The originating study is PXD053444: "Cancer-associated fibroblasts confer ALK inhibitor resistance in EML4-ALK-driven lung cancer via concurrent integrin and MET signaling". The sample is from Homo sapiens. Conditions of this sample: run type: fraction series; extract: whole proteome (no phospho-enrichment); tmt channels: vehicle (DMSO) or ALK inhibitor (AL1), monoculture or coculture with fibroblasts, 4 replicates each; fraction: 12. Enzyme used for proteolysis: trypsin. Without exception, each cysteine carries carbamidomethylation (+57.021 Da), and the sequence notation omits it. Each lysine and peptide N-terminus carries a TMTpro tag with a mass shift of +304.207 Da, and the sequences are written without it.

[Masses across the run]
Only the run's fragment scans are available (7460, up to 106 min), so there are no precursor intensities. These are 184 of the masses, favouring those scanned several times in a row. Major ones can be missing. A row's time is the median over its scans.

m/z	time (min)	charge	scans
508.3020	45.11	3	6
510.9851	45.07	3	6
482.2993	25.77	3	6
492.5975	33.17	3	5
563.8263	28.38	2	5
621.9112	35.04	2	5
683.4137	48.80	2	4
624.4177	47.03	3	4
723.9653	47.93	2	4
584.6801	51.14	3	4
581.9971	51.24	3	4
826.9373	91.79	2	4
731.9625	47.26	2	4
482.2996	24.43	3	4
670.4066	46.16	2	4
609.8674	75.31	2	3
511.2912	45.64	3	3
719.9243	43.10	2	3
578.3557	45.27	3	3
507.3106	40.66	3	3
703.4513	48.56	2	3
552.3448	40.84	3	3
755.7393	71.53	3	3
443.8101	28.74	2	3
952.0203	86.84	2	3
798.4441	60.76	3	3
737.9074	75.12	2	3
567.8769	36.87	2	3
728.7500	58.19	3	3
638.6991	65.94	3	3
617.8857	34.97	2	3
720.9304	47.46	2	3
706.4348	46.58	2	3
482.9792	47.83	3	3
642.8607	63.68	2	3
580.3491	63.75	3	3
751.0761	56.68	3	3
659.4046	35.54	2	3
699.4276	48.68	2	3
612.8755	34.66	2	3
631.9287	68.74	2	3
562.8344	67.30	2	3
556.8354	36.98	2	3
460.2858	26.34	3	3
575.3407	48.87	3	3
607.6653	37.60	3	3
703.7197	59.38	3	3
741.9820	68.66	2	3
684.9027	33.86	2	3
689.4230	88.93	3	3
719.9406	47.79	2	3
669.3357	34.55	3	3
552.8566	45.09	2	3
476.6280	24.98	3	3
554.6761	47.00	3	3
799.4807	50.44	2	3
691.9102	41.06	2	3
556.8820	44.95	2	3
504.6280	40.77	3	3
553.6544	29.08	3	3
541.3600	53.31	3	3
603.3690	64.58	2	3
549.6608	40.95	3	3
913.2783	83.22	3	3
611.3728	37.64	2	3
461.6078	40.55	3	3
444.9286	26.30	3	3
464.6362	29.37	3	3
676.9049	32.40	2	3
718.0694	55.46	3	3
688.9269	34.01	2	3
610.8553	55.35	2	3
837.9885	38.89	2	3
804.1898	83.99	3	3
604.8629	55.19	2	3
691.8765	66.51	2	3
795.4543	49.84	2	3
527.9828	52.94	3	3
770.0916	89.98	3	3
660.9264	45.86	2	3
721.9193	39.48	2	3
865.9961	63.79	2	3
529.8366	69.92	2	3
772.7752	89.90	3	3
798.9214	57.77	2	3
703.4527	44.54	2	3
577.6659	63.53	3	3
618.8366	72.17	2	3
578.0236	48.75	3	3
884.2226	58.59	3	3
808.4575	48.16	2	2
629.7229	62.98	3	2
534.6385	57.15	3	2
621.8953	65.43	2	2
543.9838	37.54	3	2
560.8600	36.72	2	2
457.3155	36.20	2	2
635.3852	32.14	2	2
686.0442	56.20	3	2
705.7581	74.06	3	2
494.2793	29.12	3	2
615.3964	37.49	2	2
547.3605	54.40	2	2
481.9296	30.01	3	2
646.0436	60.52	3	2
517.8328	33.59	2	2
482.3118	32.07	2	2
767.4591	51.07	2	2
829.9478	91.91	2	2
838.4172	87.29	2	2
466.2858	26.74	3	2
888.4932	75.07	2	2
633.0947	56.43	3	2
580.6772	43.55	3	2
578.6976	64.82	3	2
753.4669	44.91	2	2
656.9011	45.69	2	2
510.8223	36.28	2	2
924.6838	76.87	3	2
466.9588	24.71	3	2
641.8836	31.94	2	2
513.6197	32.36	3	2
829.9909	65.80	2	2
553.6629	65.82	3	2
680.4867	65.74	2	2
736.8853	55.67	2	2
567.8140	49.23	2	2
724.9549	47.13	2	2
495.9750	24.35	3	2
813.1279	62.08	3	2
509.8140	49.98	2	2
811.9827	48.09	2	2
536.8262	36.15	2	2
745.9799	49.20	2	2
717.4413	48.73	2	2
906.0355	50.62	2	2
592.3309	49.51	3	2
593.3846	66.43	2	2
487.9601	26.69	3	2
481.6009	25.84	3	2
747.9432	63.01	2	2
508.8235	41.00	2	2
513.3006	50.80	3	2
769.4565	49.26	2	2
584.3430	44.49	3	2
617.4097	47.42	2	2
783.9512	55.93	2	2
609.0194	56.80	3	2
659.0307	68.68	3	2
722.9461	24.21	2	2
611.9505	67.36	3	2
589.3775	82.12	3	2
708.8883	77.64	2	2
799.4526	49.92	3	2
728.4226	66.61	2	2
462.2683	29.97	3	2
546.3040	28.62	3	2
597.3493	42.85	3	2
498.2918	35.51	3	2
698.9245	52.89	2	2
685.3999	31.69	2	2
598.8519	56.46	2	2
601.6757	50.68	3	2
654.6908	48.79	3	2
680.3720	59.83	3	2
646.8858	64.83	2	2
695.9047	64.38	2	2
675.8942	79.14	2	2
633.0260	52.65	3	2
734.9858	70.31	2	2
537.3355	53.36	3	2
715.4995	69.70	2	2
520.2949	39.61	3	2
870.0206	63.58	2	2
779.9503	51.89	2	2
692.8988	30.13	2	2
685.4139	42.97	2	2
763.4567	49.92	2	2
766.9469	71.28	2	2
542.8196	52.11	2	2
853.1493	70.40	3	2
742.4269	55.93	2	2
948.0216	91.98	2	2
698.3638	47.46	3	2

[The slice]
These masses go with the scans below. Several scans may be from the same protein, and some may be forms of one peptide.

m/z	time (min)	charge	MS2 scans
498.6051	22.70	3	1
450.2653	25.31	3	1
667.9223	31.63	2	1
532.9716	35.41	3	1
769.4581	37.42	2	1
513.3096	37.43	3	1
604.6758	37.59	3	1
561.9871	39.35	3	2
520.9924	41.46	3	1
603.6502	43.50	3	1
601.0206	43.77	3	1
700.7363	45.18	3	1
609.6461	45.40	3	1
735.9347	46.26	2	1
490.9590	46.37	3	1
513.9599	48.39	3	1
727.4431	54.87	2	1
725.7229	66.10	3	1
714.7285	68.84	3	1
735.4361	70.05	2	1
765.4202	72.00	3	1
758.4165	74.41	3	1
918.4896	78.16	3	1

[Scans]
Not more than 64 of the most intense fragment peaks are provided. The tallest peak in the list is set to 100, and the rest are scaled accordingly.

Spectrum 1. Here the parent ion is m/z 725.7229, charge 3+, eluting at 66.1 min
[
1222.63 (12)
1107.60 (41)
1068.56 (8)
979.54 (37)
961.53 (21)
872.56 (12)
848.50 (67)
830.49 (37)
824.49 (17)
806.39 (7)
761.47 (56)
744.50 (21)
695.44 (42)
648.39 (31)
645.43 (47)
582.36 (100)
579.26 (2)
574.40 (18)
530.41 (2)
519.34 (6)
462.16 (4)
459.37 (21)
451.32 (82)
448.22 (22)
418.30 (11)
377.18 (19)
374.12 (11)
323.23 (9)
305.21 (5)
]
Peak identities: whole tag = 305.21, int(DEE) = 374.12, b1 = 418.30, y1 = 451.32, b2 = 519.34, y2 = 582.36, b3 = 648.39, y3 = 695.44, b4 = 761.47, y4 = 824.49, b5-H2O = 830.49, b5 = 848.50, b6-H2O = 961.53, b6 = 979.54, y6 = 1068.56, b7 = 1107.60, b8 = 1222.63
Peptide candidates:
* LTELSMQDEELMK (confidence 0.99)
Protein: Mitochondrial import inner membrane translocase subunit Tim10 (TIMM10, P62072)

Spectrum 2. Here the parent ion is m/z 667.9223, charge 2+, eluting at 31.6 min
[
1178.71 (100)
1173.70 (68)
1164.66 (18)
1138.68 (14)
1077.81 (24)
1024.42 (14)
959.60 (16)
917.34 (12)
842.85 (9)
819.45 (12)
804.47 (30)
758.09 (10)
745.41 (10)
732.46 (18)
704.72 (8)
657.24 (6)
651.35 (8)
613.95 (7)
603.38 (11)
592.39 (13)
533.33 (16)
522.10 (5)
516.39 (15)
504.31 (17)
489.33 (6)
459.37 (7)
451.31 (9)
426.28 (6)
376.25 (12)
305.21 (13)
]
Peak identities: nothing assigned
Peptide candidates: unknown

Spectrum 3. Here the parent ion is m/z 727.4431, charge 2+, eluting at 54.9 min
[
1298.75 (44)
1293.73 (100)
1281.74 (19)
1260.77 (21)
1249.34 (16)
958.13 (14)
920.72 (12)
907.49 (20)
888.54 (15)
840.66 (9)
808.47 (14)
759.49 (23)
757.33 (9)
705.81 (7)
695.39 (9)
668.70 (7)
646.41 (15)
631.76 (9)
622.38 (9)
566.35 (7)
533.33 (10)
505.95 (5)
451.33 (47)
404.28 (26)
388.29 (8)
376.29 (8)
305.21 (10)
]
Peak identities: whole tag = 305.21, a1 = 376.29, b1 = 404.28, y1 = 451.33, b2 = 533.33, y2 = 566.35, b3 = 646.41, y3 = 695.39, b4 = 759.49, y4 = 808.47, b5 = 888.54
Peptide candidates:
* VELIEDK (confidence 0.99)
Protein: Sterile alpha motif domain-containing protein 9 (SAMD9, Q5K651)

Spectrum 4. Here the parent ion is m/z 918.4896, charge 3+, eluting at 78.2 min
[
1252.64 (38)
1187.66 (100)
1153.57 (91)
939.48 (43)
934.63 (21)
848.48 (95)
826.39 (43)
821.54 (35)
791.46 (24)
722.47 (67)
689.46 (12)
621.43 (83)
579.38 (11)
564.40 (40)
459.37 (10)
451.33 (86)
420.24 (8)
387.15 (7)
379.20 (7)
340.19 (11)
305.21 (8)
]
Peak identities: whole tag = 305.21, int(PLE) = 340.19, b1 = 420.24, y2 = 579.38, y4 = 791.46, b5 = 826.39, y5 = 848.48, b6 = 939.48, b8 = 1153.57, y8 = 1187.66, b9 = 1252.64
Peptide candidates:
* DGYADIVDVLNSPLEGPDQK (confidence 0.99)
Protein: Acyl-coenzyme A thioesterase 1 (ACOT1, Q86TX2) (or a close relative)

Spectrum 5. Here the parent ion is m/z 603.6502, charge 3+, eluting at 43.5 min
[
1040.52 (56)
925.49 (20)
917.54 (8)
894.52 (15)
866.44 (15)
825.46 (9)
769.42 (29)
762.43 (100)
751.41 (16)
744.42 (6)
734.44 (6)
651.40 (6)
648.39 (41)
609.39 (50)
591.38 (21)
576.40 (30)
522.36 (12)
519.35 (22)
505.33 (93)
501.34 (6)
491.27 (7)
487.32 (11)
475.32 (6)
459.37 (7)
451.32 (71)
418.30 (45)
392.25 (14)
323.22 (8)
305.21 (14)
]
Peak identities: whole tag = 305.21, b1 = 418.30, y1 = 451.32, b2-H2O = 501.34, b2 = 519.35, y3-H2O = 591.38, y3 = 609.39, b3 = 648.39, a4 = 734.44, b4-H2O = 744.42, y4-H2O = 751.41, b4 = 762.43, y4 = 769.42, y5-H2O = 866.44, b5 = 925.49, b6 = 1040.52
Peptide candidates:
* ITENYDCGTK (confidence 0.99)
Protein: ATP-binding cassette sub-family F member 3 (ABCF3, Q9NUQ8)

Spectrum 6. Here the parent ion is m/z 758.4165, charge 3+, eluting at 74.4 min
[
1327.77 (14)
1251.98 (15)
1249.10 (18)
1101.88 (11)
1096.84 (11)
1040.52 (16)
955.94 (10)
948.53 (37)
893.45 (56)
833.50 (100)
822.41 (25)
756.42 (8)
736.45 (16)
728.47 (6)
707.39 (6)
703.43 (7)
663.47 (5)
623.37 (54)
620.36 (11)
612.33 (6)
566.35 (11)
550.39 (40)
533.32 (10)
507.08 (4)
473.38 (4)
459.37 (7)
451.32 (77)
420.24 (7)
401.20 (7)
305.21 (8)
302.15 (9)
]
Peak identities: whole tag = 305.21, int(TALD) = 401.20, b1 = 420.24, y1 = 451.32, b2 = 533.32, y2 = 566.35, b3 = 620.36, y3 = 623.37, b4 = 707.39, y4 = 736.45, b5 = 822.41, y5 = 833.50, b6 = 893.45, y6 = 948.53, b7 = 1040.52
Peptide candidates:
* DISSDAFTALDPLGDK (confidence 0.90)
Protein: Disabled homolog 2 (DAB2, P98082)

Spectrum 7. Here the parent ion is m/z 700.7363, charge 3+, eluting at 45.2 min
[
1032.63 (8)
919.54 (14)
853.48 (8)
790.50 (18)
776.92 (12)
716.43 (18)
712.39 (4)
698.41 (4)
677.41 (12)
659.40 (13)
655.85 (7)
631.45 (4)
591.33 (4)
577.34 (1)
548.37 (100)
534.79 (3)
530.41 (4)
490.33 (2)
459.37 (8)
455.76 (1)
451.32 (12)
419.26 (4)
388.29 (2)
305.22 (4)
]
Peak identities: whole tag = 305.22, b1 = 419.26, y1 = 451.32, a2 = 490.33, b7²⁺ = 534.79, y2 = 548.37, b8²⁺ = 591.33, b9²⁺ = 655.85, y3-H2O = 659.40, y3 = 677.41, b4-H2O = 698.41, b10²⁺ = 712.39, b4 = 716.43, b11²⁺ = 776.92, y4 = 790.50, b5 = 853.48, y5 = 919.54, y6 = 1032.63
Peptide candidates:
* NVPTHTNLELEPK (confidence 0.99)
Protein: Monocarboxylate transporter 7 (SLC16A6, O15403)

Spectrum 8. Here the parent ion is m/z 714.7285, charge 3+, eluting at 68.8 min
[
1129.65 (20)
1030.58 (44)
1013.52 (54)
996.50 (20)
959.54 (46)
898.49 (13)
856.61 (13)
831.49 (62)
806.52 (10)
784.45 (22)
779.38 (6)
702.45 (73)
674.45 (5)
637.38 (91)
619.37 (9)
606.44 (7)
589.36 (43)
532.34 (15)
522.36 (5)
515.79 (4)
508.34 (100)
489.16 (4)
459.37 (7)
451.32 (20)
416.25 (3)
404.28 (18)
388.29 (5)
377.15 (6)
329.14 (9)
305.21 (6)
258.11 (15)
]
Peak identities: int(EQ) = 258.11, whole tag = 305.21, int(EQA) = 329.14, int(DNF) = 377.15, b1 = 404.28, y1 = 451.32, y2 = 508.34, b2 = 532.34, b3 = 589.36, y3-H2O = 619.37, y3 = 637.38, a4 = 674.45, b4 = 702.45, y4 = 784.45, b5 = 831.49, y5 = 898.49, b6 = 959.54, y6-NH3 = 996.50, y6 = 1013.52, b7 = 1030.58, b8 = 1129.65
Peptide candidates:
* VQGLEQAVDNFEGK (confidence 0.99)
Protein: BAG family molecular chaperone regulator 3 (BAG3, O95817)

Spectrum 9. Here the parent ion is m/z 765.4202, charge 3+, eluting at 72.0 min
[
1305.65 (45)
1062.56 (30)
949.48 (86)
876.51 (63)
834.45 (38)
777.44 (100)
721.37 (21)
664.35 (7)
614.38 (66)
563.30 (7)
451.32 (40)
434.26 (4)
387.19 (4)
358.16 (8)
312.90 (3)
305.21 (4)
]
Peak identities: whole tag = 305.21, int(DLE) = 358.16, int(TGID) = 387.19, b1 = 434.26, y1 = 451.32, b2 = 563.30, y2 = 614.38, b3 = 664.35, b4 = 721.37, y3 = 777.44, b5 = 834.45, y4 = 876.51, b6 = 949.48, b7 = 1062.56, b9 = 1305.65
Peptide candidates:
* EETGIDLENIVYYK (confidence 0.99)
Protein: [F-actin]-monooxygenase MICAL2 (MICAL2, O94851)

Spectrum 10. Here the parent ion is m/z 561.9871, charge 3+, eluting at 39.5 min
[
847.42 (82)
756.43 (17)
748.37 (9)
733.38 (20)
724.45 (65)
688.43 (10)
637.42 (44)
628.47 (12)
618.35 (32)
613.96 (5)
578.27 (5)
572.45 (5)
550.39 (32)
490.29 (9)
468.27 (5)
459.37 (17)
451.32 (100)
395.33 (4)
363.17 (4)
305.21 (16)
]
Peak identities: whole tag = 305.21, y1 = 451.32, b2 = 490.29, b3 = 618.35, y3 = 637.42, y4 = 724.45, b4 = 733.38, b5 = 847.42
Peptide candidates:
* QGQDNLSSVK (confidence 0.99)
Protein: Endoplasmic reticulum resident protein 29 (ERP29, P30040)

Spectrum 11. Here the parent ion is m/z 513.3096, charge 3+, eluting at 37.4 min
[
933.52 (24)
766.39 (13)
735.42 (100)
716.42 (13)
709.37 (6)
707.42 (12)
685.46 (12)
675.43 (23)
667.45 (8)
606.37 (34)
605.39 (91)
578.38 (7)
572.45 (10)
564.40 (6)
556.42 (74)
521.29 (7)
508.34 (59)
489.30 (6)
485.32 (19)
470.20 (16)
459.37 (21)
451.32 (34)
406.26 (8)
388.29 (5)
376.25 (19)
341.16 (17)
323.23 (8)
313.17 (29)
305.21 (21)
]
Peak identities: whole tag = 305.21, b1 = 406.26, y1 = 451.32, b2-H2O = 489.30, y2 = 508.34, a3 = 578.38, y3 = 605.39, b3 = 606.37, a4 = 707.42, b4 = 735.42, b6 = 933.52
Peptide candidates:
* TTVEPTPGK (confidence 0.99)
Protein: Echinoderm microtubule-associated protein-like 4 (EML4, Q9HC35)

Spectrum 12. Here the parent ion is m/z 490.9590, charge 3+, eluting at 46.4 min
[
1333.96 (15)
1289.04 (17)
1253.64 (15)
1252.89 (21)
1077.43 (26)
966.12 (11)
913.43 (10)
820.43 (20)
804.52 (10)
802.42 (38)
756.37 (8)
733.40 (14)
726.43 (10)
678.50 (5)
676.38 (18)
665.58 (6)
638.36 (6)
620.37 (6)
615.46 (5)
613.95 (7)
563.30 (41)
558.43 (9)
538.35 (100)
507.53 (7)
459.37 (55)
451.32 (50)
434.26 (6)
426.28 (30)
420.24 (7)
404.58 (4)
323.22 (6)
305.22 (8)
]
Peak identities: whole tag = 305.22, b1 = 434.26, y1 = 451.32, y2 = 538.35, b2 = 563.30, b3 = 676.38, b4 = 733.40, b5-H2O = 802.42, b5 = 820.43
Peptide candidates:
* EEIGSLSK (confidence 0.99)
Protein: STE20-like serine/threonine-protein kinase (SLK, Q9H2G2)

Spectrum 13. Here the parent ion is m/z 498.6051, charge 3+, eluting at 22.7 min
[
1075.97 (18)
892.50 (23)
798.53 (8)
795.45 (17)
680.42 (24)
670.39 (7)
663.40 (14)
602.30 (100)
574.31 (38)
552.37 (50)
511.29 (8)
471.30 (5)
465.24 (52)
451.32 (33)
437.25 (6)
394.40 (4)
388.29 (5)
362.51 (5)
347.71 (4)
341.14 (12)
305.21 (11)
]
Peak identities: whole tag = 305.21, int(PDQ) = 341.14, a1 = 437.25, y1 = 451.32, b1 = 465.24, y2 = 552.37, a2 = 574.31, b2 = 602.30, y3-NH3 = 663.40, y3 = 680.42, y4 = 795.45, y5 = 892.50
Peptide candidates:
* CHPDQTK (confidence 0.99)
Protein: Sterile alpha motif domain-containing protein 9 (SAMD9, Q5K651)

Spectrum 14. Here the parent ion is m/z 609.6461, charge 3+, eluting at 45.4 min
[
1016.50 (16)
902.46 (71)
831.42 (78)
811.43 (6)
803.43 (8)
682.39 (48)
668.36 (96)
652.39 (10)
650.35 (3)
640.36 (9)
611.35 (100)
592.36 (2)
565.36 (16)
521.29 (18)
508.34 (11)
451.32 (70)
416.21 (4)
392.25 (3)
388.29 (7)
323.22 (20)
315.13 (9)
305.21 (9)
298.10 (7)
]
Peak identities: whole tag = 305.21, int(ANE) = 315.13, b1 = 392.25, y1 = 451.32, b2 = 521.29, y2 = 611.35, a3 = 640.36, b3-H2O = 650.35, b3 = 668.36, y3 = 682.39, a4 = 803.43, y4 = 811.43, b4 = 831.42, b5 = 902.46, b6 = 1016.50
Peptide candidates:
* SEFYANEACK (confidence 0.99)
Protein: Acyl-coenzyme A thioesterase 1 (ACOT1, Q86TX2) (or a close relative)

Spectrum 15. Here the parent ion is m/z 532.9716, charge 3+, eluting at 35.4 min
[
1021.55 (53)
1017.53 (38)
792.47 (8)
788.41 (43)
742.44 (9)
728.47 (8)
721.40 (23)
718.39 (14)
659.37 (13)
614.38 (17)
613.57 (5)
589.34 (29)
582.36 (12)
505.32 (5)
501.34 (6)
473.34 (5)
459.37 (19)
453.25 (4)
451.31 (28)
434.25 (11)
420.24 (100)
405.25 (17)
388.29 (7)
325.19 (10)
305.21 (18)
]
Peak identities: whole tag = 305.21, y4²⁺ = 405.25, b1 = 420.24, y2 = 582.36, y8²⁺ = 589.34, b4 = 659.37, b5 = 788.41, y4-NH3 = 792.47
Peptide candidates:
* DPAAEARMK (confidence 0.99)
Protein: Dolichyl-diphosphooligosaccharide--protein glycosyltransferase subunit 1 (RPN1, P04843)

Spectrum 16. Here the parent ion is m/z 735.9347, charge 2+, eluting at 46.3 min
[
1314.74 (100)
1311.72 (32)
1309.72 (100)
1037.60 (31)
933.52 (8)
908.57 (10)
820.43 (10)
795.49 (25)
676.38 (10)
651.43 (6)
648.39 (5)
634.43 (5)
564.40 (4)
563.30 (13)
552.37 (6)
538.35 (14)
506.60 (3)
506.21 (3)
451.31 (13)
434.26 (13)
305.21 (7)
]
The same neutral mass as scan 12, at another charge and at about the same time. The peaks in common include scan 12's b1, b2, b3, b5, y1 and y2.
Peak identities: whole tag = 305.21, b1 = 434.26, y1 = 451.31, y2 = 538.35, b2 = 563.30, a3 = 648.39, y3 = 651.43, b3 = 676.38, y5 = 795.49, b5 = 820.43, y6 = 908.57, b6 = 933.52, y7 = 1037.60
Peptide candidates:
* EEIGSLSK (confidence 0.99)
Protein: STE20-like serine/threonine-protein kinase (SLK, Q9H2G2)

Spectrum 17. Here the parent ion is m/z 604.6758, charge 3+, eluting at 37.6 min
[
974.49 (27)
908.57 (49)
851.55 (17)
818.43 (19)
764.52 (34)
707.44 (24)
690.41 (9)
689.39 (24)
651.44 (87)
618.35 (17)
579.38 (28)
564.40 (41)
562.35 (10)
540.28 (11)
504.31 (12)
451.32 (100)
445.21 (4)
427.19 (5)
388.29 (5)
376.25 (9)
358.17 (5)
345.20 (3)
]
Peak identities: b1 = 376.25, y1 = 451.32, b2 = 504.31, y2-NH3 = 562.35, y2 = 579.38, b3 = 618.35, b4 = 689.39, y3-NH3 = 690.41, y3 = 707.44, b5 = 818.43, b7-H2O = 974.49
Peptide candidates:
* AQNAESSLQQK (confidence 0.99)
Protein: RUN and FYVE domain-containing protein 1 (RUFY1, Q96T51)

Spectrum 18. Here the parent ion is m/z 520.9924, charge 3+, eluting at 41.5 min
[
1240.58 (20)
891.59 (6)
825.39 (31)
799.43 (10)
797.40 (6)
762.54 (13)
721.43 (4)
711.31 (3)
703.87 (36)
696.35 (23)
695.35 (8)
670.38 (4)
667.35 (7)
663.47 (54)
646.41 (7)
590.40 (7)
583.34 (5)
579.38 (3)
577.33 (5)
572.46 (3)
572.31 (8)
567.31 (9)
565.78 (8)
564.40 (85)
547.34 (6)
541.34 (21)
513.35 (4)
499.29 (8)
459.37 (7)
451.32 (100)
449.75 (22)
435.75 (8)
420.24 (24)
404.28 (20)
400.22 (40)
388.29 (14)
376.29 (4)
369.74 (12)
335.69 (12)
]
Peak identities: b3²⁺ = 335.69, a1 = 376.29, b4²⁺ = 400.22, b1 = 404.28, b5²⁺ = 449.75, y1 = 451.32, b6²⁺ = 499.29, a2 = 513.35, b2 = 541.34, y2 = 564.40, y3 = 663.47, b3 = 670.38, y4 = 762.54, b4 = 799.43, y5 = 891.59
Peptide candidates:
* VHEEVVLK (confidence 0.99)
Protein: Pre-mRNA cleavage complex 2 protein Pcf11 (PCF11, O94913)

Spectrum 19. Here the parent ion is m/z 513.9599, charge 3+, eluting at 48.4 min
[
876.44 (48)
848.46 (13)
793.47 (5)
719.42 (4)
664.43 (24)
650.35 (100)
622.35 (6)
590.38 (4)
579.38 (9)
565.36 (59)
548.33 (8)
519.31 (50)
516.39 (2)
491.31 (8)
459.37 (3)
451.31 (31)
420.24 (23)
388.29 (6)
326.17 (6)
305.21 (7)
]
Peak identities: whole tag = 305.21, int(PEV) = 326.17, b1 = 420.24, y1 = 451.31, a2 = 491.31, b2 = 519.31, y2-NH3 = 548.33, y2 = 565.36, a3 = 622.35, b3 = 650.35, y3 = 664.43, y4 = 793.47, b5 = 876.44
Peptide candidates:
* DVMPEVNK (confidence 0.99)
Protein: Glucose-6-phosphate isomerase (GPI, P06744)

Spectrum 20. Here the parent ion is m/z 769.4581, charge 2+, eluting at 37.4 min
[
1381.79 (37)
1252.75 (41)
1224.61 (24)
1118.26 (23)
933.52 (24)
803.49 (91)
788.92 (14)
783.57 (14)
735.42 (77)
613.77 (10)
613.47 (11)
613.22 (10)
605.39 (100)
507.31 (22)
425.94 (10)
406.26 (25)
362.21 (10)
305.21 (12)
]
The same neutral mass as scan 11, at another charge and at about the same time. The peaks in common include that scan's b1, b4, b6 and y3.
Peak identities: whole tag = 305.21, b1 = 406.26, b2 = 507.31, y3 = 605.39, b4 = 735.42, y5 = 803.49, b6 = 933.52
Peptide candidates:
* TTVEPTPGK (confidence 0.98)
Protein: Echinoderm microtubule-associated protein-like 4 (EML4, Q9HC35)

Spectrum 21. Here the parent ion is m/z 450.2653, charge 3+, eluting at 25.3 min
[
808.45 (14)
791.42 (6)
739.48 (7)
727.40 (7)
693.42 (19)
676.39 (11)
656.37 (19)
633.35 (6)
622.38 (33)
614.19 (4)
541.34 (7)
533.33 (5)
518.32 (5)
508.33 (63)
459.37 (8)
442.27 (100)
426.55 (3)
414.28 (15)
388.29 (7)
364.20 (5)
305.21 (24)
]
Peak identities: whole tag = 305.21, b4²⁺ = 364.20, a1 = 414.28, b1 = 442.27, y2 = 508.33, b2 = 541.34, y3 = 622.38, b3 = 656.37, y4-NH3 = 676.39, y4 = 693.42, b4 = 727.40, y5-NH3 = 791.42, y5 = 808.45
Peptide candidates:
* HVDANGK (confidence 0.99)
Protein: Tumor susceptibility gene 101 protein (TSG101, Q99816)

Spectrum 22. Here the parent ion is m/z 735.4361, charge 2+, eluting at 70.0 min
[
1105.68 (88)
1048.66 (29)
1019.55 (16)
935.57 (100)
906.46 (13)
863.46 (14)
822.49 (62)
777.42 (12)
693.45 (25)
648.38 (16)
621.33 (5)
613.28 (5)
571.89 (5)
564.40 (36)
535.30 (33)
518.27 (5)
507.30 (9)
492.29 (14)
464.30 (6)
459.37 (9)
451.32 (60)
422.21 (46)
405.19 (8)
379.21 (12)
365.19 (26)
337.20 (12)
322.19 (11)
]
Peak identities: y1 = 451.32, a2 = 507.30, b2 = 535.30, y2 = 564.40, b3 = 648.38, y3 = 693.45, b4 = 777.42, y4 = 822.49, b5 = 906.46, y5 = 935.57, b6 = 1019.55
Peptide candidates:
* ETLEELK (confidence 0.50)
* ETIEELK (confidence 0.50)
The sequence fits with Ile and with Leu.
Protein: GTP-binding protein Di-Ras3 (DIRAS3, O95661) (or a close relative)

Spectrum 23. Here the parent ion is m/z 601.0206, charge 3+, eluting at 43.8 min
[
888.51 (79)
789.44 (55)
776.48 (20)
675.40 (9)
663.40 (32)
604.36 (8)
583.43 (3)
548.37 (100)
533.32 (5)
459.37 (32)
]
Peak identities: b2 = 533.32, y2 = 548.37, b3 = 604.36, y3 = 663.40, b4 = 675.40, y4 = 776.48, b5 = 789.44, b6 = 888.51
Peptide candidates:
* VEAANVHIDPK (confidence 0.99)
Protein: Cadherin-11 (CDH11, P55287)

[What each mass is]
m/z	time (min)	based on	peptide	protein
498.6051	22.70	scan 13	CHPDQTK	SAMD9
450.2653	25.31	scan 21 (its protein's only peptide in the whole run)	HVDANGK	TSG101 (rests on one peptide)
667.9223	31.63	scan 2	unlabelled	-
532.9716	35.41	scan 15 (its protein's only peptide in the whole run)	DPAAEARMK	RPN1 (rests on one peptide)
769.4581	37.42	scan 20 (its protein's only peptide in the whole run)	TTVEPTPGK	EML4 (rests on one peptide)
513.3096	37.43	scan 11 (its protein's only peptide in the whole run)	TTVEPTPGK	EML4 (rests on one peptide)
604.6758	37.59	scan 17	AQNAESSLQQK	RUFY1
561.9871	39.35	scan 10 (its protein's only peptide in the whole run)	QGQDNLSSVK	ERP29 (rests on one peptide)
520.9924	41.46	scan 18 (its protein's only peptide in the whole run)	VHEEVVLK	PCF11 (rests on one peptide)
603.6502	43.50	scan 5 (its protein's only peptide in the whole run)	ITENYDCGTK	ABCF3 (rests on one peptide)
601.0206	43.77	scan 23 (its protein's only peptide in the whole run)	VEAANVHIDPK	CDH11 (rests on one peptide)
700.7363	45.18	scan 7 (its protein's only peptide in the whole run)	NVPTHTNLELEPK	SLC16A6 (rests on one peptide)
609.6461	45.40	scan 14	SEFYANEACK	ACOT1 (or a close relative)
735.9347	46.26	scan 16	EEIGSLSK	SLK
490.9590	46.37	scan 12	EEIGSLSK	SLK
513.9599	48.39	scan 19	DVMPEVNK	GPI
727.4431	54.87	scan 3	VELIEDK	SAMD9
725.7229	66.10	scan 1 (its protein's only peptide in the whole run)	LTELSMQDEELMK	TIMM10 (rests on one peptide)
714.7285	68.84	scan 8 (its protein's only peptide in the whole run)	VQGLEQAVDNFEGK	BAG3 (rests on one peptide)
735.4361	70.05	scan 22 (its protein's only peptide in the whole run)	ETLEELK (I or L uncertain)	DIRAS3 (or a close relative) (rests on one peptide)
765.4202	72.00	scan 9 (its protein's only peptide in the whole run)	EETGIDLENIVYYK	MICAL2 (rests on one peptide)
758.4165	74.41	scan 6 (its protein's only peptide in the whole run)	DISSDAFTALDPLGDK	DAB2 (rests on one peptide)
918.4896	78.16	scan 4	DGYADIVDVLNSPLEGPDQK	ACOT1 (or a close relative)

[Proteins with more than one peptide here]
- Scans 3 and 13: 2 peptides of Sterile alpha motif domain-containing protein 9 (SAMD9, Q5K651). These scans cover residues 140-146 and 420-426 of its 1589 residues.
- Scans 4 and 14: 2 peptides of Acyl-coenzyme A thioesterase 1 (ACOT1, Q86TX2). These scans cover residues 287-306 and 331-340 of its 421 residues. Each could also come from a close relative.